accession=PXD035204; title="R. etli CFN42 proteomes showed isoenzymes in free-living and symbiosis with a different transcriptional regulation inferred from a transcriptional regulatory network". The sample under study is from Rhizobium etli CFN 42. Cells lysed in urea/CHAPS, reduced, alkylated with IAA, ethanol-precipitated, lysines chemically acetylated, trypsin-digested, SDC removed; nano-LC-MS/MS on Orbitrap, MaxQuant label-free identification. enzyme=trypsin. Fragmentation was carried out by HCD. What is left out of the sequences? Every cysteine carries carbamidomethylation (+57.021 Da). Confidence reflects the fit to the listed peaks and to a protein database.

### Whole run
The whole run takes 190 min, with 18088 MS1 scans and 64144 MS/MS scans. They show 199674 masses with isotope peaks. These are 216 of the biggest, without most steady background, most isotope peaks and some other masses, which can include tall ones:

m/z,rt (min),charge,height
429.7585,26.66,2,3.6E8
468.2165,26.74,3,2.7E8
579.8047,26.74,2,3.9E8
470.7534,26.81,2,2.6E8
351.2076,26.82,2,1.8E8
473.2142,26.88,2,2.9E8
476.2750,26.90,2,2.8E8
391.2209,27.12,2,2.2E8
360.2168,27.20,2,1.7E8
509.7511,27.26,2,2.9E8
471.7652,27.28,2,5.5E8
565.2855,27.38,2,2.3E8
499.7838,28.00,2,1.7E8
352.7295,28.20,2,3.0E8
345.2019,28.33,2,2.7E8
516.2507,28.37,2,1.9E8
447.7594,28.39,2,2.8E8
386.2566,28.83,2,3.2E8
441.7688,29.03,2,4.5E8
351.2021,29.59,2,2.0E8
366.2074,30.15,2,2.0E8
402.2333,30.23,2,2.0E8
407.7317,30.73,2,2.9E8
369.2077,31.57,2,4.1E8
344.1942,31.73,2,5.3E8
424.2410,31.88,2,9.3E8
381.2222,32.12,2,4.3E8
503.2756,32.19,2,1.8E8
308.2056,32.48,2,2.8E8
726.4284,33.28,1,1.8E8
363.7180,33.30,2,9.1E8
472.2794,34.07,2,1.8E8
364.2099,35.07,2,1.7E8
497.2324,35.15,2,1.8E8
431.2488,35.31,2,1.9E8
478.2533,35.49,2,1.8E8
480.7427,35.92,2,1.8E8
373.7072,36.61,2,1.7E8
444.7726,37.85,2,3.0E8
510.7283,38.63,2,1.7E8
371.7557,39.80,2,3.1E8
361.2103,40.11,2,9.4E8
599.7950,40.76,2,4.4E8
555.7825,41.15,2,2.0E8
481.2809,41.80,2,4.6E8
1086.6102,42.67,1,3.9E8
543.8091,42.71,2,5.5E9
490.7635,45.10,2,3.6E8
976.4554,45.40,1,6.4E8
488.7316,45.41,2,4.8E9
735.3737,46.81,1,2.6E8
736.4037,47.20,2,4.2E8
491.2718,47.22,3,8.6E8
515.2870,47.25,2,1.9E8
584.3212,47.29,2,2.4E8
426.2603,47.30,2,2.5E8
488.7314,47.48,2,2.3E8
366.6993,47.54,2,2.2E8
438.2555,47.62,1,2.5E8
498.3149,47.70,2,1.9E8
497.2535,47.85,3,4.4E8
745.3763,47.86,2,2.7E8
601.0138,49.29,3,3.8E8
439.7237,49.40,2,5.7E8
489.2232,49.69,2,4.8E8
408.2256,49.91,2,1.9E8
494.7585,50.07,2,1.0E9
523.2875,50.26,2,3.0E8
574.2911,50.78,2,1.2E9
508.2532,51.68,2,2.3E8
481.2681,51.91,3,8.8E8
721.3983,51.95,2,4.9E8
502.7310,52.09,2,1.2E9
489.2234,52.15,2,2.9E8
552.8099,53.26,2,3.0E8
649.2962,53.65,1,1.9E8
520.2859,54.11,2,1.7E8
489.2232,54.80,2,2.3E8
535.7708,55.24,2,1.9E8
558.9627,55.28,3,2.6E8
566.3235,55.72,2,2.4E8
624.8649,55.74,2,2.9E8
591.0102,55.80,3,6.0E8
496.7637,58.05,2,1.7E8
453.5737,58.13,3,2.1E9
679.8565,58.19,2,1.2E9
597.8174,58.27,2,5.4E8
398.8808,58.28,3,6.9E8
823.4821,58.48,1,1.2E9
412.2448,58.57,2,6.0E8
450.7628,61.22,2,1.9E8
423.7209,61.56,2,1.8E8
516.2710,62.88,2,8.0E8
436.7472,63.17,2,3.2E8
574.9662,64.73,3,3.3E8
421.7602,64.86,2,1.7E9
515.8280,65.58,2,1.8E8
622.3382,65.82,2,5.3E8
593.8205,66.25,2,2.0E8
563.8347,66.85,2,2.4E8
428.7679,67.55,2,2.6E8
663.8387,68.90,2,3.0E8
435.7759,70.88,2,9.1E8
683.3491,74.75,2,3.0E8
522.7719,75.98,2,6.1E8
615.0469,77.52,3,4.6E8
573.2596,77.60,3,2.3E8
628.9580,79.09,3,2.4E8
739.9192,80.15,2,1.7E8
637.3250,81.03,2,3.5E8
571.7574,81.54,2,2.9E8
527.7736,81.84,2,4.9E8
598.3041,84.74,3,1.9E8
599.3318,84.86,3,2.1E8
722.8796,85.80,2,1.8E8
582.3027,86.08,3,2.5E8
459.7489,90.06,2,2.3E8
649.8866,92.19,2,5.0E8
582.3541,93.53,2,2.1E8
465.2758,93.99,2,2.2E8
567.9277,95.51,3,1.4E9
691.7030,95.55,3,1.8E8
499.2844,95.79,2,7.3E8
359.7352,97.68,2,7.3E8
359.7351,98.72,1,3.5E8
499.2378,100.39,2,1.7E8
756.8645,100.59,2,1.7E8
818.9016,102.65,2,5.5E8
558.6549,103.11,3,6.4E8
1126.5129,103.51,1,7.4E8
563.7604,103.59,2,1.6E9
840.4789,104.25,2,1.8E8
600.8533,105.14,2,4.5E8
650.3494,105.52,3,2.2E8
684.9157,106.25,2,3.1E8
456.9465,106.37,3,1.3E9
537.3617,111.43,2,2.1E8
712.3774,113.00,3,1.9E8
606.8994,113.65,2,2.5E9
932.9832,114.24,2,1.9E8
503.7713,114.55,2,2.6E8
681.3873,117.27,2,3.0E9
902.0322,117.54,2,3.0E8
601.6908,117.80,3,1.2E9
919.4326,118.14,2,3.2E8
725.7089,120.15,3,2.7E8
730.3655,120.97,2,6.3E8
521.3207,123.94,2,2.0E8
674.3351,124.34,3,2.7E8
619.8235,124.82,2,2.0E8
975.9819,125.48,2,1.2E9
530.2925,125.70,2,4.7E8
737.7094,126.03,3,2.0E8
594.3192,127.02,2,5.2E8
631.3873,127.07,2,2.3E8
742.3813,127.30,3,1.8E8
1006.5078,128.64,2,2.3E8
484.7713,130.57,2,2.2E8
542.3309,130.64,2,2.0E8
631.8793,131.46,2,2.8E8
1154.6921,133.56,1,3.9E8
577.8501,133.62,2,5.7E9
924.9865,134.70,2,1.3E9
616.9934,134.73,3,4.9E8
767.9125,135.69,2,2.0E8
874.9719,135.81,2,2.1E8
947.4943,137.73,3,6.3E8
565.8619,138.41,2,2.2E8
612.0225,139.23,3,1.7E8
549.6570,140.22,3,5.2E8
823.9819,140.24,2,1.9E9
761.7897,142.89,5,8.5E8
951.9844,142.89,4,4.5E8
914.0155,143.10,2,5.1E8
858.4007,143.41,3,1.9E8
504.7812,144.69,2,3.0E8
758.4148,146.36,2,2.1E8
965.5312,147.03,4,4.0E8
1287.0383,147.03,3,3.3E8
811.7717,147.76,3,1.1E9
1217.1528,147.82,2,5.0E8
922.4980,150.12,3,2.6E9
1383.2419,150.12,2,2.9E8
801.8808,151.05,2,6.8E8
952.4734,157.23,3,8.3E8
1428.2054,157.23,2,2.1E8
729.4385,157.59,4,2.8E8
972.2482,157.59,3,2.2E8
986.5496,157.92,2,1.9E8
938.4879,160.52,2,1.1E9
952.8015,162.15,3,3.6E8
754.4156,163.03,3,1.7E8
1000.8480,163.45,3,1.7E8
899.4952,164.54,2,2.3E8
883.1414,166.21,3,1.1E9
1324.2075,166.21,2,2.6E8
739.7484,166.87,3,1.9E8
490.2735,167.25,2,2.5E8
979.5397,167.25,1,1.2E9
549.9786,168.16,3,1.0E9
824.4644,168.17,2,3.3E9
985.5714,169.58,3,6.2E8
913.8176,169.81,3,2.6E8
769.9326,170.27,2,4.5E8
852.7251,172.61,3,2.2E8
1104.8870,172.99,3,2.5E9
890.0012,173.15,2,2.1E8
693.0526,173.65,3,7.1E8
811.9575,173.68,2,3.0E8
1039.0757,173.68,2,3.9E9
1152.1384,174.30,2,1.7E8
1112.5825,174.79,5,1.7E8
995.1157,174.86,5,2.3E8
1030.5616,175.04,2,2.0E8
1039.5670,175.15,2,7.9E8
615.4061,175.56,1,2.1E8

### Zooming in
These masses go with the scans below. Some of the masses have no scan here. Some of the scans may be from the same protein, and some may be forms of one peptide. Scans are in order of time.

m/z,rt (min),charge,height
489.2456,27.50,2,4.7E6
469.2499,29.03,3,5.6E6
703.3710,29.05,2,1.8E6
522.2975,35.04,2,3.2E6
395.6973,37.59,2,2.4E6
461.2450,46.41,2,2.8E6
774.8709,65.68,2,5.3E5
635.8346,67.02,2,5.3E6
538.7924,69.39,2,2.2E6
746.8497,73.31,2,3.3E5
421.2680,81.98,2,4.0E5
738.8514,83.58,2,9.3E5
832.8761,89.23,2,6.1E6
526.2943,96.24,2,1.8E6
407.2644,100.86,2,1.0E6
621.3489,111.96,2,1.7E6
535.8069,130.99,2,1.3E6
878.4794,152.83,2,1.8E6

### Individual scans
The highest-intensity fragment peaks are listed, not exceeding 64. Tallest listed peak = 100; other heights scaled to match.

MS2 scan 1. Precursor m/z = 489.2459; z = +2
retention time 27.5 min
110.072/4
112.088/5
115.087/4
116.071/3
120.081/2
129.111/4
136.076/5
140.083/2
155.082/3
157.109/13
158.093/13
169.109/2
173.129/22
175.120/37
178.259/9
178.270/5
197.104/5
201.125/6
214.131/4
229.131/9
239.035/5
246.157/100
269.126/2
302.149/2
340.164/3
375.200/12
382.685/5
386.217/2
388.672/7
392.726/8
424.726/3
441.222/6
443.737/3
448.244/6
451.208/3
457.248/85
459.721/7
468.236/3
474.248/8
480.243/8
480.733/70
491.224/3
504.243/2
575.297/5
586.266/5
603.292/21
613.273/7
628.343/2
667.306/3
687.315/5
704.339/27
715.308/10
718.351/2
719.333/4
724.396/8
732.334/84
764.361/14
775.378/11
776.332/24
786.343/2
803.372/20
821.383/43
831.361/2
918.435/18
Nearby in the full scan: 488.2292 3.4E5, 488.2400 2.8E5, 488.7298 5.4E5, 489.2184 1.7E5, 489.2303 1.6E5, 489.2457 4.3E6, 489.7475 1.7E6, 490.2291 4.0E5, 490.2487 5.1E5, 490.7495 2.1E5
Putative peptide: RGPYEEAR
Match confidence: confident, 99%
Source protein: Heat shock protein (Ribosome-associated) (RHE_CH04023, Q2K319)
Interpreted peaks:
110.072/4 ?
112.088/5 Imm-R-NH3
115.087/4 ?
116.071/3 ?
120.081/2 ?
129.111/4 ?
136.076/5 Imm-Y
140.083/2 ?
155.082/3 internal GP
157.109/13 y1-H2O
158.093/13 y1-NH3
169.109/2 ?
173.129/22 ?
175.120/37 y1
178.259/9 ?
178.270/5 ?
197.104/5 b2-NH3
201.125/6 ?
214.131/4 b2
229.131/9 y2-NH3
239.035/5 ?
246.157/100 y2
269.126/2 ?
302.149/2 b5 2+
340.164/3 ?
375.200/12 y3
382.685/5 y6 2+
386.217/2 ?
388.672/7 ?
392.726/8 ?
424.726/3 ?
441.222/6 ?
443.737/3 ?
448.244/6 ?
451.208/3 ?
457.248/85 ?
459.721/7 ?
468.236/3 ?
474.248/8 b4
480.243/8 parent-H2O 2+
480.733/70 parent-NH3 2+
491.224/3 ?
504.243/2 y4
575.297/5 a5
586.266/5 b5-NH3
603.292/21 b5
613.273/7 ?
628.343/2 ?
667.306/3 y5
687.315/5 ?
704.339/27 a6
715.308/10 b6-NH3
718.351/2 ?
719.333/4 ?
724.396/8 ?
732.334/84 b6
764.361/14 y6
775.378/11 a7
776.332/24 ?
786.343/2 b7-NH3
803.372/20 b7
821.383/43 y7
831.361/2 ?
918.435/18 ?

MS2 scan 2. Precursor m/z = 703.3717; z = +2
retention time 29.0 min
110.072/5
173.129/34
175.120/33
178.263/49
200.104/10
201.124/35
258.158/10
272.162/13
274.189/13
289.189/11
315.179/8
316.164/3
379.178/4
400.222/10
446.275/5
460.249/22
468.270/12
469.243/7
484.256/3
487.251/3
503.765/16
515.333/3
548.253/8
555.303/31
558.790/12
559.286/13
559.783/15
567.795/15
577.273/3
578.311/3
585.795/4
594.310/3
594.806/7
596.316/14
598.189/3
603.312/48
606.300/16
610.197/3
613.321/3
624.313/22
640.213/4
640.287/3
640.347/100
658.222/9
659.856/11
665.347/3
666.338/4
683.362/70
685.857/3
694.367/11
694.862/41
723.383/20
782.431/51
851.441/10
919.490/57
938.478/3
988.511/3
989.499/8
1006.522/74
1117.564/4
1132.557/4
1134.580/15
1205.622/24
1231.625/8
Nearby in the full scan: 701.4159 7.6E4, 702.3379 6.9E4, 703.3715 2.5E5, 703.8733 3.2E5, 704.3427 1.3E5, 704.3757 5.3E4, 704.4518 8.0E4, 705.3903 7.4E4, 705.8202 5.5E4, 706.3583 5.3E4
Putative peptide: SLAQSHVQSGHVR
Match confidence: confident, 99%
Source protein: Heat shock protein (Ribosome-associated) (RHE_CH04023, Q2K319)
Interpreted peaks:
110.072/5 Imm-H
173.129/34 a2
175.120/33 y1
178.263/49 ?
200.104/10 internal AQ
201.124/35 b2
258.158/10 ?
272.162/13 b3
274.189/13 y2
289.189/11 ?
315.179/8 ?
316.164/3 ?
379.178/4 ?
400.222/10 b4
446.275/5 ?
460.249/22 y8 2+
468.270/12 y4
469.243/7 b5-H2O
484.256/3 ?
487.251/3 b5
503.765/16 y9 2+
515.333/3 ?
548.253/8 ?
555.303/31 y5
558.790/12 y10-H2O 2+
559.286/13 y10-NH3 2+
559.783/15 y10-NH3 2+ 13C
567.795/15 y10 2+
577.273/3 ?
578.311/3 ?
585.795/4 ?
594.310/3 y11-H2O 2+
594.806/7 y11-NH3 2+
596.316/14 a6
598.189/3 ?
603.312/48 y11 2+
606.300/16 b6-H2O
610.197/3 ?
613.321/3 ?
624.313/22 b6
640.213/4 ?
640.287/3 ?
640.347/100 ?
658.222/9 ?
659.856/11 y12 2+
665.347/3 y6-H2O
666.338/4 y6-NH3
683.362/70 y6
685.857/3 ?
694.367/11 parent-H2O 2+
694.862/41 parent-NH3 2+
723.383/20 b7
782.431/51 y7
851.441/10 b8
919.490/57 y8
938.478/3 b9
988.511/3 y9-H2O
989.499/8 y9-NH3
1006.522/74 y9
1117.564/4 y10-NH3
1132.557/4 b11
1134.580/15 y10
1205.622/24 y11
1231.625/8 b12

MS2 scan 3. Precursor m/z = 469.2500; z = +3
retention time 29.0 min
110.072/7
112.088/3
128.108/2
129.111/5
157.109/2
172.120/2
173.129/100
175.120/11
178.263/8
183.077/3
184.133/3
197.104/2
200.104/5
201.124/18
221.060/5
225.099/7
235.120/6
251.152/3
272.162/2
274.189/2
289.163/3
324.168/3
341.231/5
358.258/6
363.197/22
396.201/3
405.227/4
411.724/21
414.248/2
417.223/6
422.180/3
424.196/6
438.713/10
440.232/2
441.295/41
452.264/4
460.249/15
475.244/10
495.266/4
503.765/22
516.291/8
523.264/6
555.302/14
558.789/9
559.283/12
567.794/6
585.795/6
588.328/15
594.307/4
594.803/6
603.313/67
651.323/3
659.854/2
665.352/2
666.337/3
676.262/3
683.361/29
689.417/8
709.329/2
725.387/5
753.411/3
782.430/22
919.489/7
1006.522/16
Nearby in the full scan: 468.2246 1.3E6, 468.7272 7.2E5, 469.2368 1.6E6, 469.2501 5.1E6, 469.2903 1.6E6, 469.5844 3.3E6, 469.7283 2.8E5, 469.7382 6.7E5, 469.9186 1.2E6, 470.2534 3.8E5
The same neutral mass as scan 2, in a different charge state and at about the same time. Recurring here: that scan's y7, y8, y8 2+, y9, y9 2+, y10 2+, y11 2+ and y12 2+.
Putative peptide: SLAQSHVQSGHVR
Match confidence: confident, 99%
Source protein: Heat shock protein (Ribosome-associated) (RHE_CH04023, Q2K319)
Interpreted peaks:
110.072/7 Imm-H
112.088/3 Imm-R-NH3
128.108/2 ?
129.111/5 ?
157.109/2 y1-H2O
172.120/2 ?
173.129/100 a2
175.120/11 y1
178.263/8 ?
183.077/3 ?
184.133/3 ?
197.104/2 internal SH-CO
200.104/5 internal AQ
201.124/18 b2
221.060/5 ?
225.099/7 internal SH
235.120/6 ?
251.152/3 ?
272.162/2 b3
274.189/2 y2
289.163/3 ?
324.168/3 internal SHV
341.231/5 ?
358.258/6 ?
363.197/22 ?
396.201/3 ?
405.227/4 ?
411.724/21 ?
414.248/2 ?
417.223/6 b8-H2O 2+
422.180/3 ?
424.196/6 internal AQSH
438.713/10 ?
440.232/2 ?
441.295/41 ?
452.264/4 ?
460.249/15 y8 2+
475.244/10 ?
495.266/4 ?
503.765/22 y9 2+
516.291/8 ?
523.264/6 ?
555.302/14 y5
558.789/9 y10-H2O 2+
559.283/12 y10-NH3 2+
567.794/6 y10 2+
585.795/6 ?
588.328/15 ?
594.307/4 y11-H2O 2+
594.803/6 y11-NH3 2+
603.313/67 y11 2+
651.323/3 ?
659.854/2 y12 2+
665.352/2 y6-H2O
666.337/3 y6-NH3
676.262/3 ?
683.361/29 y6
689.417/8 ?
709.329/2 ?
725.387/5 ?
753.411/3 ?
782.430/22 y7
919.489/7 y8
1006.522/16 y9

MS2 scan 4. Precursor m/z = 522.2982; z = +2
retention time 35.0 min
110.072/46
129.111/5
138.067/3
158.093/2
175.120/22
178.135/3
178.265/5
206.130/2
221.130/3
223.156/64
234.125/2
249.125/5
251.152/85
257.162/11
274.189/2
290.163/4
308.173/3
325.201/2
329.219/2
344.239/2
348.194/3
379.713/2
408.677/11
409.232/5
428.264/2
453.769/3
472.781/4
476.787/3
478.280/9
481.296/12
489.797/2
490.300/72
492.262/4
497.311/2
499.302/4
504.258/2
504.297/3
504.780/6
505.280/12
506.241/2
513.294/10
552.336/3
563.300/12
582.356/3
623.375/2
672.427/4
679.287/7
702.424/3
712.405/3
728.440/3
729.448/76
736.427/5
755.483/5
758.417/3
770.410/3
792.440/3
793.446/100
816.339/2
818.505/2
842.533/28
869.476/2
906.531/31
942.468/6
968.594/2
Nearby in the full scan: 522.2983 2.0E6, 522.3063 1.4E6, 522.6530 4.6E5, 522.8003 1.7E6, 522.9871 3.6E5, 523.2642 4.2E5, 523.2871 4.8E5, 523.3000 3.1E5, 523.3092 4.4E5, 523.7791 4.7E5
Putative peptide: no confident match

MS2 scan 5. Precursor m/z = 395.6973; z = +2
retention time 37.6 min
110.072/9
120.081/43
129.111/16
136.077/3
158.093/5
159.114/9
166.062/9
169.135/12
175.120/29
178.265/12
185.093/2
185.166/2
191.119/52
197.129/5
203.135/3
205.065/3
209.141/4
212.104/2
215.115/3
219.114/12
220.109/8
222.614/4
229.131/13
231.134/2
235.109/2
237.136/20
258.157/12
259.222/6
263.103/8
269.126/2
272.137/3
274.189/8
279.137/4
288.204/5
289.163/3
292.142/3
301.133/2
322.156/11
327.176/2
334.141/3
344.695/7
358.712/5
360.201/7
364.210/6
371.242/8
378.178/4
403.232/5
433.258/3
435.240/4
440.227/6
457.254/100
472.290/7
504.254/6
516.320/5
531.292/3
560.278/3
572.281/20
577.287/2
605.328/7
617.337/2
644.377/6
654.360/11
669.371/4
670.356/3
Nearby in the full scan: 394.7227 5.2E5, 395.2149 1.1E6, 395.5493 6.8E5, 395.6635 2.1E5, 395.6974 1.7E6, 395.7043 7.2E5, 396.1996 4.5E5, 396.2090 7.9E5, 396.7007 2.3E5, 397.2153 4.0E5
Putative peptide: AFDPANR
Match confidence: confident, 99%
Source protein: Hypothetical conserved protein (RHE_CH01757, Q2K9D4)
Interpreted peaks:
110.072/9 ?
120.081/43 Imm-F
129.111/16 ?
136.077/3 ?
158.093/5 y1-NH3
159.114/9 ?
166.062/9 ?
169.135/12 ?
175.120/29 y1
178.265/12 ?
185.093/2 ?
185.166/2 ?
191.119/52 a2
197.129/5 ?
203.135/3 ?
205.065/3 ?
209.141/4 ?
212.104/2 ?
215.115/3 ?
219.114/12 b2
220.109/8 ?
222.614/4 ?
229.131/13 y4 2+
231.134/2 ?
235.109/2 internal FD-CO
237.136/20 ?
258.157/12 ?
259.222/6 ?
263.103/8 internal FD
269.126/2 ?
272.137/3 y2-NH3
274.189/8 ?
279.137/4 ?
288.204/5 ?
289.163/3 y2
292.142/3 ?
301.133/2 ?
322.156/11 ?
327.176/2 ?
334.141/3 b3
344.695/7 ?
358.712/5 ?
360.201/7 y3
364.210/6 ?
371.242/8 ?
378.178/4 ?
403.232/5 ?
433.258/3 ?
435.240/4 ?
440.227/6 y4-NH3
457.254/100 y4
472.290/7 ?
504.254/6 ?
516.320/5 ?
531.292/3 ?
560.278/3 ?
572.281/20 y5
577.287/2 ?
605.328/7 ?
617.337/2 ?
644.377/6 ?
654.360/11 ?
669.371/4 ?
670.356/3 ?

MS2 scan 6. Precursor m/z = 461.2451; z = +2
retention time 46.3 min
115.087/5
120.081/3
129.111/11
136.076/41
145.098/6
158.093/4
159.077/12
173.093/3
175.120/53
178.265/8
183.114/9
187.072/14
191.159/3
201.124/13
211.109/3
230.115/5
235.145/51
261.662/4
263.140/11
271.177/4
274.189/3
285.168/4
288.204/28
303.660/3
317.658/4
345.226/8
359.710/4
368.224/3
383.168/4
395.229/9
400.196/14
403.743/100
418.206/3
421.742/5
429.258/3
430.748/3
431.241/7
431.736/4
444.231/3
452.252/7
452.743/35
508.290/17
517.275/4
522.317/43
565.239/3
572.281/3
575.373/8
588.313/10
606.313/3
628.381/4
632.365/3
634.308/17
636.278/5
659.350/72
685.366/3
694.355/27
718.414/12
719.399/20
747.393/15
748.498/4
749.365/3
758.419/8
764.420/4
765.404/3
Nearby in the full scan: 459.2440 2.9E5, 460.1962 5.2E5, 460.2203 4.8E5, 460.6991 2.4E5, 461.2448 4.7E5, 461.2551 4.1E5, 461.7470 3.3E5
Putative peptide: YVAANDLR
Match confidence: confident, 99%
Source protein: Hypothetical conserved protein (RHE_CH01757, Q2K9D4)
Interpreted peaks:
115.087/5 ?
120.081/3 ?
129.111/11 ?
136.076/41 Imm-Y
145.098/6 ?
158.093/4 y1-NH3
159.077/12 ?
173.093/3 ?
175.120/53 y1
178.265/8 ?
183.114/9 ?
187.072/14 ?
191.159/3 ?
201.124/13 ?
211.109/3 ?
230.115/5 ?
235.145/51 a2
261.662/4 ?
263.140/11 b2
271.177/4 y2-NH3
274.189/3 ?
285.168/4 ?
288.204/28 y2
303.660/3 ?
317.658/4 ?
345.226/8 ?
359.710/4 ?
368.224/3 ?
383.168/4 ?
395.229/9 ?
400.196/14 ?
403.743/100 ?
418.206/3 ?
421.742/5 ?
429.258/3 ?
430.748/3 ?
431.241/7 ?
431.736/4 ?
444.231/3 ?
452.252/7 ?
452.743/35 ?
508.290/17 ?
517.275/4 y4
522.317/43 ?
565.239/3 ?
572.281/3 ?
575.373/8 ?
588.313/10 y5
606.313/3 ?
628.381/4 ?
632.365/3 ?
634.308/17 ?
636.278/5 ?
659.350/72 y6
685.366/3 ?
694.355/27 ?
718.414/12 ?
719.399/20 ?
747.393/15 ?
748.498/4 ?
749.365/3 ?
758.419/8 y7
764.420/4 ?
765.404/3 ?

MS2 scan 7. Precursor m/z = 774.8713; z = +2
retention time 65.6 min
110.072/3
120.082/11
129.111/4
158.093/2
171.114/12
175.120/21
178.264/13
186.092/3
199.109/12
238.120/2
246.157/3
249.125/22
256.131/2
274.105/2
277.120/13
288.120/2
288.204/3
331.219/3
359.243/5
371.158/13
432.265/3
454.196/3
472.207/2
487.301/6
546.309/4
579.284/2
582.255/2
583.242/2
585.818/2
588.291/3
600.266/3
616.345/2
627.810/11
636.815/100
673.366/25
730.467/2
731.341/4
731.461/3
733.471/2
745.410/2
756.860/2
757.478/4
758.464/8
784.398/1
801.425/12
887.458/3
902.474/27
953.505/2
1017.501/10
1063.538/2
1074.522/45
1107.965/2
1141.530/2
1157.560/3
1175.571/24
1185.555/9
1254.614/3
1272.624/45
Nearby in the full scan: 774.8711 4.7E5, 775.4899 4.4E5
Putative peptide: FEPTGDTQGEQAIR
Match confidence: confident, 99%
Source protein: Probable outer membrane lipoprotein (RHE_CH00187, Q2KDS5)
Interpreted peaks:
110.072/3 ?
120.082/11 Imm-F
129.111/4 ?
158.093/2 y1-NH3
171.114/12 internal PT-CO
175.120/21 y1
178.264/13 ?
186.092/3 ?
199.109/12 internal PT
238.120/2 internal PTG-H2O
246.157/3 ?
249.125/22 a2
256.131/2 internal PTG
274.105/2 internal TGD
277.120/13 b2
288.120/2 ?
288.204/3 y2
331.219/3 ?
359.243/5 y3
371.158/13 internal PTGD
432.265/3 ?
454.196/3 ?
472.207/2 internal PTGDT
487.301/6 y4
546.309/4 ?
579.284/2 y11-H2O 2+
582.255/2 ?
583.242/2 ?
585.818/2 ?
588.291/3 y11 2+
600.266/3 internal PTGDTQ
616.345/2 y5
627.810/11 y12-H2O 2+
636.815/100 y12 2+
673.366/25 y6
730.467/2 ?
731.341/4 ?
731.461/3 ?
733.471/2 ?
745.410/2 ?
756.860/2 ?
757.478/4 ?
758.464/8 ?
784.398/1 y7-NH3
801.425/12 y7
887.458/3 ?
902.474/27 y8
953.505/2 ?
1017.501/10 y9
1063.538/2 ?
1074.522/45 y10
1107.965/2 ?
1141.530/2 ?
1157.560/3 y11-H2O
1175.571/24 y11
1185.555/9 ?
1254.614/3 y12-H2O
1272.624/45 y12

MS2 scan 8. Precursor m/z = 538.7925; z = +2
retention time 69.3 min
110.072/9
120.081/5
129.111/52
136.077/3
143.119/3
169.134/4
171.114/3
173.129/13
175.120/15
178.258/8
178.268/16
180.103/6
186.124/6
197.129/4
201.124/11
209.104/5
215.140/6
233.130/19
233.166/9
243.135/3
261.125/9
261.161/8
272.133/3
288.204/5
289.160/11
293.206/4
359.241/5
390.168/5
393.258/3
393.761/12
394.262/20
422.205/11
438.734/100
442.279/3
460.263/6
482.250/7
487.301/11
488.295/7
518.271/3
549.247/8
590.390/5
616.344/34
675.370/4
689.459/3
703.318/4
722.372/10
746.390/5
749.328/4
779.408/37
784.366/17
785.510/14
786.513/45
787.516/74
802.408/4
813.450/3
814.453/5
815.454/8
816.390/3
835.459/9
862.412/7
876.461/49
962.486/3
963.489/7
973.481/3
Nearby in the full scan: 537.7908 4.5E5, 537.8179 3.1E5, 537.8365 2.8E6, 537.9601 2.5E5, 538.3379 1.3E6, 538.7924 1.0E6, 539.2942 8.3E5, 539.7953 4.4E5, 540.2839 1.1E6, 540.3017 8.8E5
Putative peptide: LSPYEQAIR
Match confidence: confident, 99%
Source protein: Heat shock protein (Ribosome-associated) (RHE_CH04023, Q2K319)
Interpreted peaks:
110.072/9 ?
120.081/5 ?
129.111/52 ?
136.077/3 Imm-Y
143.119/3 ?
169.134/4 ?
171.114/3 ?
173.129/13 a2
175.120/15 y1
178.258/8 ?
178.268/16 ?
180.103/6 ?
186.124/6 ?
197.129/4 ?
201.124/11 b2
209.104/5 ?
215.140/6 ?
233.130/19 ?
233.166/9 ?
243.135/3 ?
261.125/9 ?
261.161/8 ?
272.133/3 ?
288.204/5 y2
289.160/11 ?
293.206/4 ?
359.241/5 y3
390.168/5 internal PYE
393.258/3 ?
393.761/12 ?
394.262/20 ?
422.205/11 ?
438.734/100 y7 2+
442.279/3 ?
460.263/6 ?
482.250/7 y8 2+
487.301/11 y4
488.295/7 ?
518.271/3 ?
549.247/8 ?
590.390/5 ?
616.344/34 y5
675.370/4 ?
689.459/3 ?
703.318/4 ?
722.372/10 ?
746.390/5 ?
749.328/4 ?
779.408/37 y6
784.366/17 ?
785.510/14 ?
786.513/45 ?
787.516/74 ?
802.408/4 ?
813.450/3 ?
814.453/5 ?
815.454/8 ?
816.390/3 ?
835.459/9 ?
862.412/7 ?
876.461/49 y7
962.486/3 ?
963.489/7 y8
973.481/3 ?

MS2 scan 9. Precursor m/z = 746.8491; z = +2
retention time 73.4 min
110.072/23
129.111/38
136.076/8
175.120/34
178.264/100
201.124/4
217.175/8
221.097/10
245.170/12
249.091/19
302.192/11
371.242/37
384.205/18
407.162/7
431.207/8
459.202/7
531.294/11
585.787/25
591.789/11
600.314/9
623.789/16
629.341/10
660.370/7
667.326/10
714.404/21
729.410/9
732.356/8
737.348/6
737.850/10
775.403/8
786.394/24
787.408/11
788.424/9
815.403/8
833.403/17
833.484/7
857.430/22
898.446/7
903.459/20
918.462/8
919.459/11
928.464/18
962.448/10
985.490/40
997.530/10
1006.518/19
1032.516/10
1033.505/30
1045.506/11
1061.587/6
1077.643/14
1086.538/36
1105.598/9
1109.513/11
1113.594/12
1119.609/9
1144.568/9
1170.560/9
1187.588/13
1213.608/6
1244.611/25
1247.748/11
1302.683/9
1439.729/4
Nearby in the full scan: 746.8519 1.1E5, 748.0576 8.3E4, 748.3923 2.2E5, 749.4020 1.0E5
Putative peptide: M[Oxidation]TGTTGAAWNDPVR
Match confidence: confident, 99%
Source protein: Probable outer membrane lipoprotein (RHE_CH00187, Q2KDS5)
Interpreted peaks:
110.072/23 ?
129.111/38 ?
136.076/8 ?
175.120/34 y1
178.264/100 ?
201.124/4 ?
217.175/8 ?
221.097/10 a2
245.170/12 ?
249.091/19 b2
302.192/11 ?
371.242/37 y3
384.205/18 ?
407.162/7 b4
431.207/8 ?
459.202/7 ?
531.294/11 ?
585.787/25 y11-NH3 2+
591.789/11 ?
600.314/9 y5
623.789/16 ?
629.341/10 ?
660.370/7 ?
667.326/10 ?
714.404/21 ?
729.410/9 ?
732.356/8 ?
737.348/6 ?
737.850/10 parent-H2O 2+
775.403/8 ?
786.394/24 y6
787.408/11 ?
788.424/9 ?
815.403/8 ?
833.403/17 ?
833.484/7 ?
857.430/22 y7
898.446/7 ?
903.459/20 ?
918.462/8 ?
919.459/11 ?
928.464/18 y8
962.448/10 ?
985.490/40 y9
997.530/10 ?
1006.518/19 ?
1032.516/10 ?
1033.505/30 ?
1045.506/11 ?
1061.587/6 ?
1077.643/14 ?
1086.538/36 y10
1105.598/9 ?
1109.513/11 ?
1113.594/12 ?
1119.609/9 ?
1144.568/9 ?
1170.560/9 y11-NH3
1187.588/13 y11
1213.608/6 ?
1244.611/25 y12
1247.748/11 ?
1302.683/9 ?
1439.729/4 ?

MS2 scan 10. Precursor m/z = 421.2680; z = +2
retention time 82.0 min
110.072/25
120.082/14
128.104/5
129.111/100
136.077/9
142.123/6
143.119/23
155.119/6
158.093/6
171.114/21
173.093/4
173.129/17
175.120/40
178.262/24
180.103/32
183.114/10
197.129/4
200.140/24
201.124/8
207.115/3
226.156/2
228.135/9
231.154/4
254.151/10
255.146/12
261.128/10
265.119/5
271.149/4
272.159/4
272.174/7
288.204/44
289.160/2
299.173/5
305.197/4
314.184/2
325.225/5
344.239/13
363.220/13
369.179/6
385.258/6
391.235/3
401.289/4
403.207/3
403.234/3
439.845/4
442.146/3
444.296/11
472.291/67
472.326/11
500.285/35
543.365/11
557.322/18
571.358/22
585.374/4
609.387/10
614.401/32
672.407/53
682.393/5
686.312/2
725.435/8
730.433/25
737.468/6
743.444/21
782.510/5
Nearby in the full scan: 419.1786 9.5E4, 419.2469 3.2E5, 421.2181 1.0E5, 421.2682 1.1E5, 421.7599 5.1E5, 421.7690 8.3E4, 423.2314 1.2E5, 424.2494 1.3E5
Putative peptide: NLAVIGVR
Match confidence: fairly confident, 95%
Source protein: Hypothetical conserved protein (RHE_CH01757, Q2K9D4)
Interpreted peaks:
110.072/25 ?
120.082/14 ?
128.104/5 ?
129.111/100 ?
136.077/9 ?
142.123/6 ?
143.119/23 ?
155.119/6 ?
158.093/6 y1-NH3
171.114/21 ?
173.093/4 ?
173.129/17 ?
175.120/40 y1
178.262/24 ?
180.103/32 ?
183.114/10 ?
197.129/4 ?
200.140/24 a2
201.124/8 ?
207.115/3 ?
226.156/2 ?
228.135/9 b2
231.154/4 ?
254.151/10 ?
255.146/12 ?
261.128/10 ?
265.119/5 ?
271.149/4 ?
272.159/4 ?
272.174/7 ?
288.204/44 ?
289.160/2 ?
299.173/5 b3
305.197/4 ?
314.184/2 y3-NH3
325.225/5 ?
344.239/13 ?
363.220/13 ?
369.179/6 ?
385.258/6 ?
391.235/3 ?
401.289/4 ?
403.207/3 ?
403.234/3 ?
439.845/4 ?
442.146/3 ?
444.296/11 y4
472.291/67 ?
472.326/11 ?
500.285/35 ?
543.365/11 y5
557.322/18 ?
571.358/22 ?
585.374/4 ?
609.387/10 ?
614.401/32 y6
672.407/53 ?
682.393/5 ?
686.312/2 ?
725.435/8 ?
730.433/25 ?
737.468/6 ?
743.444/21 ?
782.510/5 ?

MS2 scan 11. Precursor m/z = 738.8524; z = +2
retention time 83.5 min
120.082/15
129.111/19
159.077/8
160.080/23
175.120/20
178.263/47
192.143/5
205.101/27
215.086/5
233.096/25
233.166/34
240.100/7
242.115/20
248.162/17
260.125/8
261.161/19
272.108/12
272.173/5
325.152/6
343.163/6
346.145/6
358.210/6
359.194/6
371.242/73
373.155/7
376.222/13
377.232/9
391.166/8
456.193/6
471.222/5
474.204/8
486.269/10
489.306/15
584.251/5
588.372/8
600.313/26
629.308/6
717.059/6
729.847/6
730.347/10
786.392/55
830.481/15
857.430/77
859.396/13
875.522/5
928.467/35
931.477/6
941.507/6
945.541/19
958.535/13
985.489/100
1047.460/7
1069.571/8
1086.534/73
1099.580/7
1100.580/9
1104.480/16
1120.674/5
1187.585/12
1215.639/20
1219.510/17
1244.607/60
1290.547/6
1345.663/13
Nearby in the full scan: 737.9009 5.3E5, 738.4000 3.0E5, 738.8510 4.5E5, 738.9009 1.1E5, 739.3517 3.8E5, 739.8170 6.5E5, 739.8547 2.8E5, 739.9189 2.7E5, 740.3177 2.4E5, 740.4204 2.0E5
Compared with scan 9, the neutral mass is about 15.99 Da lighter. Shared peaks include that scan's y5, y6, y7, y8, y9, y10, y11 and y12. Shifted by that mass: that scan's b2 to 233.10, b4 to 391.17.
Putative peptide: MTGTTGAAWNDPVR
Match confidence: confident, 99%
Source protein: Probable outer membrane lipoprotein (RHE_CH00187, Q2KDS5)
Interpreted peaks:
120.082/15 ?
129.111/19 ?
159.077/8 internal TG
160.080/23 ?
175.120/20 y1
178.263/47 ?
192.143/5 ?
205.101/27 a2
215.086/5 b2-H2O
233.096/25 b2
233.166/34 ?
240.100/7 ?
242.115/20 internal TGT-H2O
248.162/17 ?
260.125/8 internal TGT
261.161/19 ?
272.108/12 b3-H2O
272.173/5 ?
325.152/6 ?
343.163/6 ?
346.145/6 ?
358.210/6 ?
359.194/6 ?
371.242/73 y3
373.155/7 b4-H2O
376.222/13 ?
377.232/9 ?
391.166/8 b4
456.193/6 ?
471.222/5 ?
474.204/8 b5-H2O
486.269/10 y4
489.306/15 ?
584.251/5 ?
588.372/8 ?
600.313/26 y5
629.308/6 ?
717.059/6 ?
729.847/6 parent-H2O 2+
730.347/10 parent-H2O 2+ 13C
786.392/55 y6
830.481/15 ?
857.430/77 y7
859.396/13 ?
875.522/5 ?
928.467/35 y8
931.477/6 ?
941.507/6 ?
945.541/19 ?
958.535/13 ?
985.489/100 y9
1047.460/7 ?
1069.571/8 ?
1086.534/73 y10
1099.580/7 ?
1100.580/9 ?
1104.480/16 ?
1120.674/5 ?
1187.585/12 y11
1215.639/20 ?
1219.510/17 ?
1244.607/60 y12
1290.547/6 ?
1345.663/13 y13

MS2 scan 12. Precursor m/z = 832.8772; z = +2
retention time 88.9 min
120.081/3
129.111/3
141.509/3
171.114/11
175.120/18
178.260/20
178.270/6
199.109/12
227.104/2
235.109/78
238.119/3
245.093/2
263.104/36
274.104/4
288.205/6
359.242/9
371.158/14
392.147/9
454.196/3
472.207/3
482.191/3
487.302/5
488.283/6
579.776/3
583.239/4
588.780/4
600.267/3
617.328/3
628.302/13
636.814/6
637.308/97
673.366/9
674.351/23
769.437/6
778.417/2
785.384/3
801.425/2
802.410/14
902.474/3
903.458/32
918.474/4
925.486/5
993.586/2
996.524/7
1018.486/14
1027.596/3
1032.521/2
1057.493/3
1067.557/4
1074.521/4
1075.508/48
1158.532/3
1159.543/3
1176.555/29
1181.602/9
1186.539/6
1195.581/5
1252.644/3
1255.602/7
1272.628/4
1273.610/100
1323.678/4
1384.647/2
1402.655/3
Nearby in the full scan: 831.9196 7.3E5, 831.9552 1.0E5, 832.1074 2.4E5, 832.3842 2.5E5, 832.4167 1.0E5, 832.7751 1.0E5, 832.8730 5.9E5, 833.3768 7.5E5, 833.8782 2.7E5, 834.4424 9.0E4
Against scan 7, this peptide measures about 116.01 Da heavier. Recurring here: that scan's y1, y2 and y3. Moved by the same mass: that scan's y8 to 1018.49 (y9 here).
Putative peptide: DFEPTGDTQGEQ[Deamidated]AIR
Match confidence: fairly confident, 95%
Source protein: Probable outer membrane lipoprotein (RHE_CH00187, Q2KDS5)
Interpreted peaks:
120.081/3 Imm-F
129.111/3 ?
141.509/3 ?
171.114/11 internal PT-CO
175.120/18 y1
178.260/20 ?
178.270/6 ?
199.109/12 internal PT
227.104/2 internal EP
235.109/78 a2
238.119/3 ?
245.093/2 b2-H2O
263.104/36 b2
274.104/4 internal TGD
288.205/6 y2
359.242/9 y3
371.158/14 internal PTGD
392.147/9 b3
454.196/3 ?
472.207/3 internal PTGDT
482.191/3 ?
487.302/5 ?
488.283/6 y4
579.776/3 y11-H2O 2+
583.239/4 ?
588.780/4 y11 2+
600.267/3 internal PTGDTQ
617.328/3 y5
628.302/13 y12-H2O 2+
636.814/6 ?
637.308/97 y12 2+
673.366/9 ?
674.351/23 y6
769.437/6 ?
778.417/2 ?
785.384/3 y7-NH3
801.425/2 ?
802.410/14 y7
902.474/3 ?
903.458/32 y8
918.474/4 ?
925.486/5 ?
993.586/2 ?
996.524/7 ?
1018.486/14 y9
1027.596/3 ?
1032.521/2 ?
1057.493/3 y10-H2O
1067.557/4 ?
1074.521/4 ?
1075.508/48 y10
1158.532/3 ?
1159.543/3 ?
1176.555/29 y11
1181.602/9 ?
1186.539/6 ?
1195.581/5 ?
1252.644/3 ?
1255.602/7 y12-H2O
1272.628/4 ?
1273.610/100 y12
1323.678/4 ?
1384.647/2 y13-H2O
1402.655/3 y13

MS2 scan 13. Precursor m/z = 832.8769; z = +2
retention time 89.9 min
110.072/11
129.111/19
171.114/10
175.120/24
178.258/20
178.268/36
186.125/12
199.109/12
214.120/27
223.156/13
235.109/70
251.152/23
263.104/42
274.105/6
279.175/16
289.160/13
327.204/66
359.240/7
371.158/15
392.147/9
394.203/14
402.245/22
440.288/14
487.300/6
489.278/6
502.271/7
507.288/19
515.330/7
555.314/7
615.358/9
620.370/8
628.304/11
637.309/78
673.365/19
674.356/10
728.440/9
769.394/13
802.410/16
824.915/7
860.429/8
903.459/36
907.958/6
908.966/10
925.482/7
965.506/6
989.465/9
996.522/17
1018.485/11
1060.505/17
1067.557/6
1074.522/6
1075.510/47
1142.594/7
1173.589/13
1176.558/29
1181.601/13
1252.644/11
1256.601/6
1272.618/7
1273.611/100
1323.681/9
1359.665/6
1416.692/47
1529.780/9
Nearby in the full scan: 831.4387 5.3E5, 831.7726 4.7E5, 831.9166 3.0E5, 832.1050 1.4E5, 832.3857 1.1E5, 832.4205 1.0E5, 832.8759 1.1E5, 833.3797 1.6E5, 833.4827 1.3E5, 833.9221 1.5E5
The same precursor as scan 12. A modification may sit on another residue here, which would move the fragments between the two sites. Shared peaks include that scan's y3, y7, y8, y9, y10, y11, y12 and y12 2+.
Putative peptide: DFEPTGDTQ[Deamidated]GEQAIR
Match confidence: confident, 98%
Source protein: Probable outer membrane lipoprotein (RHE_CH00187, Q2KDS5)
Interpreted peaks:
110.072/11 ?
129.111/19 ?
171.114/10 internal PT-CO
175.120/24 y1
178.258/20 ?
178.268/36 ?
186.125/12 ?
199.109/12 internal PT
214.120/27 ?
223.156/13 ?
235.109/70 a2
251.152/23 ?
263.104/42 b2
274.105/6 internal TGD
279.175/16 ?
289.160/13 ?
327.204/66 ?
359.240/7 y3
371.158/15 internal PTGD
392.147/9 b3
394.203/14 ?
402.245/22 ?
440.288/14 ?
487.300/6 y4
489.278/6 ?
502.271/7 ?
507.288/19 ?
515.330/7 ?
555.314/7 ?
615.358/9 ?
620.370/8 ?
628.304/11 y12-H2O 2+
637.309/78 y12 2+
673.365/19 y6
674.356/10 ?
728.440/9 ?
769.394/13 ?
802.410/16 y7
824.915/7 ?
860.429/8 ?
903.459/36 y8
907.958/6 ?
908.966/10 ?
925.482/7 ?
965.506/6 ?
989.465/9 ?
996.522/17 ?
1018.485/11 y9
1060.505/17 ?
1067.557/6 ?
1074.522/6 ?
1075.510/47 y10
1142.594/7 ?
1173.589/13 ?
1176.558/29 y11
1181.601/13 ?
1252.644/11 ?
1256.601/6 ?
1272.618/7 ?
1273.611/100 y12
1323.681/9 ?
1359.665/6 ?
1416.692/47 ?
1529.780/9 ?

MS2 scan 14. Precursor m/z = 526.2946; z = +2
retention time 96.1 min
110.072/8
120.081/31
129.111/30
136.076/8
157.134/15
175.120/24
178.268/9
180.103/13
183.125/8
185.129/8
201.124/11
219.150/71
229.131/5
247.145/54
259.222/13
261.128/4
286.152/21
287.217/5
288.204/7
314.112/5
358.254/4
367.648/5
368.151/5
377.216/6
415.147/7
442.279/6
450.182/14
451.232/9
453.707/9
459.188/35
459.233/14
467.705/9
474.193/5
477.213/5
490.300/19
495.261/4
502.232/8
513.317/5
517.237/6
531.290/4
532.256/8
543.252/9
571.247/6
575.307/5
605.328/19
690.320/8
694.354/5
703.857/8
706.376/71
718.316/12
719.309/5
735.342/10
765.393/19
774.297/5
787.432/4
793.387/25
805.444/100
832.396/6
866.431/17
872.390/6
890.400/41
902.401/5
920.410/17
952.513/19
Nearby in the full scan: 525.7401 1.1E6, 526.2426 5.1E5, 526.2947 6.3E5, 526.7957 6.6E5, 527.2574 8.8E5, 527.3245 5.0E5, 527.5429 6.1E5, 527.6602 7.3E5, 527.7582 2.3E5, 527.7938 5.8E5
Putative peptide: VFVTDLTTR
Match confidence: confident, 99%
Source protein: Hypothetical conserved protein (RHE_CH01757, Q2K9D4)
Interpreted peaks:
110.072/8 ?
120.081/31 Imm-F
129.111/30 ?
136.076/8 ?
157.134/15 ?
175.120/24 y1
178.268/9 ?
180.103/13 ?
183.125/8 ?
185.129/8 ?
201.124/11 internal VT
219.150/71 a2
229.131/5 ?
247.145/54 b2
259.222/13 ?
261.128/4 ?
286.152/21 ?
287.217/5 ?
288.204/7 ?
314.112/5 ?
358.254/4 ?
367.648/5 ?
368.151/5 ?
377.216/6 y3
415.147/7 ?
442.279/6 ?
450.182/14 ?
451.232/9 ?
453.707/9 ?
459.188/35 ?
459.233/14 ?
467.705/9 ?
474.193/5 ?
477.213/5 ?
490.300/19 y4
495.261/4 ?
502.232/8 ?
513.317/5 ?
517.237/6 ?
531.290/4 ?
532.256/8 ?
543.252/9 ?
571.247/6 ?
575.307/5 ?
605.328/19 y5
690.320/8 ?
694.354/5 ?
703.857/8 ?
706.376/71 y6
718.316/12 ?
719.309/5 ?
735.342/10 ?
765.393/19 ?
774.297/5 ?
787.432/4 y7-H2O
793.387/25 ?
805.444/100 y7
832.396/6 ?
866.431/17 ?
872.390/6 ?
890.400/41 ?
902.401/5 ?
920.410/17 ?
952.513/19 y8

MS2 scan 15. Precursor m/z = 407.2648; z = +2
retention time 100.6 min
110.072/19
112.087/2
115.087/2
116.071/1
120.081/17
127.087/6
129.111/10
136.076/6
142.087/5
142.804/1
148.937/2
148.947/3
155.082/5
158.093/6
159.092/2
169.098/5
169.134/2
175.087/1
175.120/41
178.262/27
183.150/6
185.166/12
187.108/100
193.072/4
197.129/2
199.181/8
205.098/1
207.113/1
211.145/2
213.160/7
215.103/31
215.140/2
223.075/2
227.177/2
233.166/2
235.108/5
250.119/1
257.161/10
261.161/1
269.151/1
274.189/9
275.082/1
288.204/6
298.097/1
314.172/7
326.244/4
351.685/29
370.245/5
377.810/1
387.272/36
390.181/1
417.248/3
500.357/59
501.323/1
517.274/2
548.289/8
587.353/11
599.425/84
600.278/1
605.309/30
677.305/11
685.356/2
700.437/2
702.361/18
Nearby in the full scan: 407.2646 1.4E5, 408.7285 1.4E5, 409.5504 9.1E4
Putative peptide: DVVLIVR
Match confidence: leaning, 80%
Source protein: Heat shock protein (Ribosome-associated) (RHE_CH04023, Q2K319), if the peptide is right
Interpreted peaks:
110.072/19 ?
112.087/2 Imm-R-NH3
115.087/2 ?
116.071/1 ?
120.081/17 ?
127.087/6 ?
129.111/10 ?
136.076/6 ?
142.087/5 ?
142.804/1 ?
148.937/2 ?
148.947/3 ?
155.082/5 ?
158.093/6 y1-NH3
159.092/2 ?
169.098/5 ?
169.134/2 ?
175.087/1 ?
175.120/41 y1
178.262/27 ?
183.150/6 ?
185.166/12 internal VL-CO
187.108/100 a2
193.072/4 ?
197.129/2 ?
199.181/8 internal LI-CO
205.098/1 ?
207.113/1 ?
211.145/2 ?
213.160/7 internal VL
215.103/31 b2
215.140/2 ?
223.075/2 ?
227.177/2 internal LI
233.166/2 ?
235.108/5 ?
250.119/1 ?
257.161/10 y2-NH3
261.161/1 ?
269.151/1 ?
274.189/9 y2
275.082/1 ?
288.204/6 ?
298.097/1 ?
314.172/7 b3
326.244/4 internal VLI
351.685/29 ?
370.245/5 y3-NH3
377.810/1 ?
387.272/36 y3
390.181/1 ?
417.248/3 ?
500.357/59 y4
501.323/1 ?
517.274/2 ?
548.289/8 ?
587.353/11 ?
599.425/84 y5
600.278/1 ?
605.309/30 ?
677.305/11 ?
685.356/2 ?
700.437/2 ?
702.361/18 ?

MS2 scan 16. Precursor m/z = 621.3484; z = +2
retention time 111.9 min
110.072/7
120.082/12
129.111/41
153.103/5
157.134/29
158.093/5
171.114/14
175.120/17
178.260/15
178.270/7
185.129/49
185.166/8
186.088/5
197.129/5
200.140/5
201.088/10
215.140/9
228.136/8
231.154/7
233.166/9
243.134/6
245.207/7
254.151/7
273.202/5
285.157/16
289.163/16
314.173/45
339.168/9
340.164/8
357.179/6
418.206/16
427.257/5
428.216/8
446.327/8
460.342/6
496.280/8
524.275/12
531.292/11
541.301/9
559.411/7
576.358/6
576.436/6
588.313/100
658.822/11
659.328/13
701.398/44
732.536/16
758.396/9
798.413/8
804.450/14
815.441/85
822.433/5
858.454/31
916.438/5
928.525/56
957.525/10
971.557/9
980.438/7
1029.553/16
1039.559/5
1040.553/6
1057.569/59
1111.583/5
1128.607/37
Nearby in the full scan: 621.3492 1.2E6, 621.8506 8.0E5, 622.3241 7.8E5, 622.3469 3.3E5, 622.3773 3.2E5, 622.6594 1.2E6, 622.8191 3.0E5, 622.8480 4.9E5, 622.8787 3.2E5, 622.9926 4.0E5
Putative peptide: IAELNLGLENR
Match confidence: confident, 99%
Source protein: ABC transporter, ATP-binding protein (RHE_CH03927, Q2K3B4)
Interpreted peaks:
110.072/7 ?
120.082/12 ?
129.111/41 ?
153.103/5 ?
157.134/29 a2
158.093/5 y1-NH3
171.114/14 internal LG
175.120/17 y1
178.260/15 ?
178.270/7 ?
185.129/49 b2
185.166/8 ?
186.088/5 ?
197.129/5 ?
200.140/5 internal LN-CO
201.088/10 internal AE
215.140/9 internal EL-CO
228.136/8 internal LN
231.154/7 ?
233.166/9 ?
243.134/6 internal EL
245.207/7 ?
254.151/7 ?
273.202/5 ?
285.157/16 internal NLG
289.163/16 y2
314.173/45 b3
339.168/9 internal ELN-H2O
340.164/8 ?
357.179/6 internal ELN
418.206/16 y3
427.257/5 b4
428.216/8 internal AELN
446.327/8 ?
460.342/6 ?
496.280/8 ?
524.275/12 b5-NH3
531.292/11 y4
541.301/9 b5
559.411/7 ?
576.358/6 ?
576.436/6 ?
588.313/100 y5
658.822/11 ?
659.328/13 ?
701.398/44 y6
732.536/16 ?
758.396/9 ?
798.413/8 y7-NH3
804.450/14 ?
815.441/85 y7
822.433/5 ?
858.454/31 ?
916.438/5 ?
928.525/56 y8
957.525/10 ?
971.557/9 ?
980.438/7 ?
1029.553/16 ?
1039.559/5 y9-H2O
1040.553/6 y9-H2O 13C
1057.569/59 y9
1111.583/5 y10-NH3
1128.607/37 y10

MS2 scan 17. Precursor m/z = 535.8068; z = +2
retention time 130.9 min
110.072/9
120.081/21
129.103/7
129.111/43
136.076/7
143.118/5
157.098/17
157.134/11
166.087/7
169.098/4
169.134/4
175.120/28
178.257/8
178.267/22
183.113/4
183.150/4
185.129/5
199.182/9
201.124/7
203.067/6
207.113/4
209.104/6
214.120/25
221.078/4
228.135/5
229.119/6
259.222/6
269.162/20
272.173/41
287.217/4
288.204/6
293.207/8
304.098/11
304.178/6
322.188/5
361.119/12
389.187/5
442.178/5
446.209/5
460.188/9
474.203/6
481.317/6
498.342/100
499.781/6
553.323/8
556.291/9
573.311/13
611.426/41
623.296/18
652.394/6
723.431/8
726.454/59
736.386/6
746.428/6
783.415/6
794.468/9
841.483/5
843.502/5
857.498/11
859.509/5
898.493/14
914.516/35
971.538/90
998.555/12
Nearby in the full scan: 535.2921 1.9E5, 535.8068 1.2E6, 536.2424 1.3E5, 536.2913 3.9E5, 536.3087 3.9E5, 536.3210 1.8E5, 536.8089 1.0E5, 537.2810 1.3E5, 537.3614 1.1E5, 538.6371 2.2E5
Putative peptide: VGGMDIPLIR
Match confidence: confident, 99%
Source protein: Probable outer membrane lipoprotein (RHE_CH00187, Q2KDS5)
Interpreted peaks:
110.072/9 ?
120.081/21 ?
129.103/7 a2
129.111/43 ?
136.076/7 ?
143.118/5 ?
157.098/17 b2
157.134/11 ?
166.087/7 ?
169.098/4 ?
169.134/4 ?
175.120/28 y1
178.257/8 ?
178.267/22 ?
183.113/4 ?
183.150/4 ?
185.129/5 ?
199.182/9 ?
201.124/7 internal DI-CO
203.067/6 ?
207.113/4 ?
209.104/6 ?
214.120/25 b3
221.078/4 ?
228.135/5 ?
229.119/6 internal DI
259.222/6 ?
269.162/20 ?
272.173/41 ?
287.217/4 ?
288.204/6 y2
293.207/8 ?
304.098/11 internal GMD
304.178/6 ?
322.188/5 ?
361.119/12 internal GGMD
389.187/5 ?
442.178/5 b5-H2O
446.209/5 ?
460.188/9 b5
474.203/6 ?
481.317/6 y4-NH3
498.342/100 y4
499.781/6 ?
553.323/8 ?
556.291/9 ?
573.311/13 ?
611.426/41 y5
623.296/18 ?
652.394/6 ?
723.431/8 ?
726.454/59 y6
736.386/6 ?
746.428/6 ?
783.415/6 b8
794.468/9 ?
841.483/5 ?
843.502/5 ?
857.498/11 y7
859.509/5 ?
898.493/14 ?
914.516/35 y8
971.538/90 y9
998.555/12 ?

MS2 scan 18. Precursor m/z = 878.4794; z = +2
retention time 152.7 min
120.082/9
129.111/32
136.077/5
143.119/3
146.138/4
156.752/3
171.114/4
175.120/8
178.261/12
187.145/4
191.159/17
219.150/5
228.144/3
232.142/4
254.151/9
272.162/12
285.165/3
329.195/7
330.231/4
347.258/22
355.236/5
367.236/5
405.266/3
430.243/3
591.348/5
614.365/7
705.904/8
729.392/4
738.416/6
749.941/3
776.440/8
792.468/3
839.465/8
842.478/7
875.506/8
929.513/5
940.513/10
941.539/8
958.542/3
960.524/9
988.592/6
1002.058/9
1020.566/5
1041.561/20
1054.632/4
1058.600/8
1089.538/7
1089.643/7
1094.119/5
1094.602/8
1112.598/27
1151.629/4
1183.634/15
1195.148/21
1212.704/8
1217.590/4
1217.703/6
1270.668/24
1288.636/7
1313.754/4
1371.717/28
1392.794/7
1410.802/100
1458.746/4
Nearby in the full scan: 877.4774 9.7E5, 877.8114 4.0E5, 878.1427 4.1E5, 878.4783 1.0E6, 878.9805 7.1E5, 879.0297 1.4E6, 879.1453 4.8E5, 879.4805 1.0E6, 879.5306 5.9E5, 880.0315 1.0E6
Putative peptide: IAIGLAQCGADVALLDR
Match confidence: fairly confident, 90%
Source protein: Probable short chain dehydrogenase protein (RHE_CH02402, Q2K7K4)
Interpreted peaks:
120.082/9 ?
129.111/32 ?
136.077/5 ?
143.119/3 ?
146.138/4 ?
156.752/3 ?
171.114/4 ?
175.120/8 y1
178.261/12 ?
187.145/4 ?
191.159/17 ?
219.150/5 ?
228.144/3 ?
232.142/4 ?
254.151/9 ?
272.162/12 ?
285.165/3 ?
329.195/7 ?
330.231/4 ?
347.258/22 ?
355.236/5 b4
367.236/5 ?
405.266/3 ?
430.243/3 ?
591.348/5 ?
614.365/7 ?
705.904/8 ?
729.392/4 ?
738.416/6 ?
749.941/3 ?
776.440/8 ?
792.468/3 ?
839.465/8 ?
842.478/7 ?
875.506/8 ?
929.513/5 y9
940.513/10 ?
941.539/8 ?
958.542/3 ?
960.524/9 ?
988.592/6 ?
1002.058/9 ?
1020.566/5 ?
1041.561/20 ?
1054.632/4 ?
1058.600/8 ?
1089.538/7 y10
1089.643/7 ?
1094.119/5 ?
1094.602/8 ?
1112.598/27 ?
1151.629/4 ?
1183.634/15 ?
1195.148/21 ?
1212.704/8 ?
1217.590/4 y11
1217.703/6 ?
1270.668/24 ?
1288.636/7 y12
1313.754/4 ?
1371.717/28 ?
1392.794/7 ?
1410.802/100 ?
1458.746/4 y14

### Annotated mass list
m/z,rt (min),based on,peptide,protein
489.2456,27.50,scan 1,RGPYEEAR,Heat shock protein (Ribosome-associated) (Q2K319)
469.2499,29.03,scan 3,SLAQSHVQSGHVR,Heat shock protein (Ribosome-associated) (Q2K319)
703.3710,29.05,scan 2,SLAQSHVQSGHVR,Heat shock protein (Ribosome-associated) (Q2K319)
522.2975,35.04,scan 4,unknown,-
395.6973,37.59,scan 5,AFDPANR,Hypothetical conserved protein (Q2K9D4)
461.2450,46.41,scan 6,YVAANDLR,Hypothetical conserved protein (Q2K9D4)
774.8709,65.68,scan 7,FEPTGDTQGEQAIR,Probable outer membrane lipoprotein (Q2KDS5)
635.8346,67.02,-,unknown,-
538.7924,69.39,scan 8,LSPYEQAIR,Heat shock protein (Ribosome-associated) (Q2K319)
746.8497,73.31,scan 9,M[Oxidation]TGTTGAAWNDPVR,Probable outer membrane lipoprotein (Q2KDS5)
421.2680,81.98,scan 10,NLAVIGVR,Hypothetical conserved protein (Q2K9D4)
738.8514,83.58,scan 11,MTGTTGAAWNDPVR,Probable outer membrane lipoprotein (Q2KDS5)
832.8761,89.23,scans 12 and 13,DFEPTGDTQ[Deamidated]GEQAIR,Probable outer membrane lipoprotein (Q2KDS5)
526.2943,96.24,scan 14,VFVTDLTTR,Hypothetical conserved protein (Q2K9D4)
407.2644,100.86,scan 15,DVVLIVR (uncertain),"Heat shock protein (Ribosome-associated) (Q2K319), if the peptide is right"
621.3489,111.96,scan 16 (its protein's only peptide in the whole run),IAELNLGLENR,"ABC transporter, ATP-binding protein (Q2K3B4) (rests on one peptide)"
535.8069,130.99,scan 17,VGGMDIPLIR,Probable outer membrane lipoprotein (Q2KDS5)
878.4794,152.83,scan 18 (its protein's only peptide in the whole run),IAIGLAQCGADVALLDR,Probable short chain dehydrogenase protein (Q2K7K4) (rests on one peptide)

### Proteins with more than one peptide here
- Scans 1, 2, 3 and 8: 3 peptides of Heat shock protein (Ribosome-associated) (RHE_CH04023, Q2K319). These scans cover residues 29-41, 80-87 and 103-111 of its 134 residues. Scan 15 may belong here too.
- Scans 5, 6, 10 and 14: 4 peptides of Hypothetical conserved protein (RHE_CH01757, Q2K9D4). These scans cover residues 96-103, 359-374 and 552-559 of its 665 residues.
- Scans 7, 9, 11, 12, 13 and 17: 4 peptides of Probable outer membrane lipoprotein (RHE_CH00187, Q2KDS5). These scans cover residues 60-74, 149-158 and 181-194 of its 330 residues.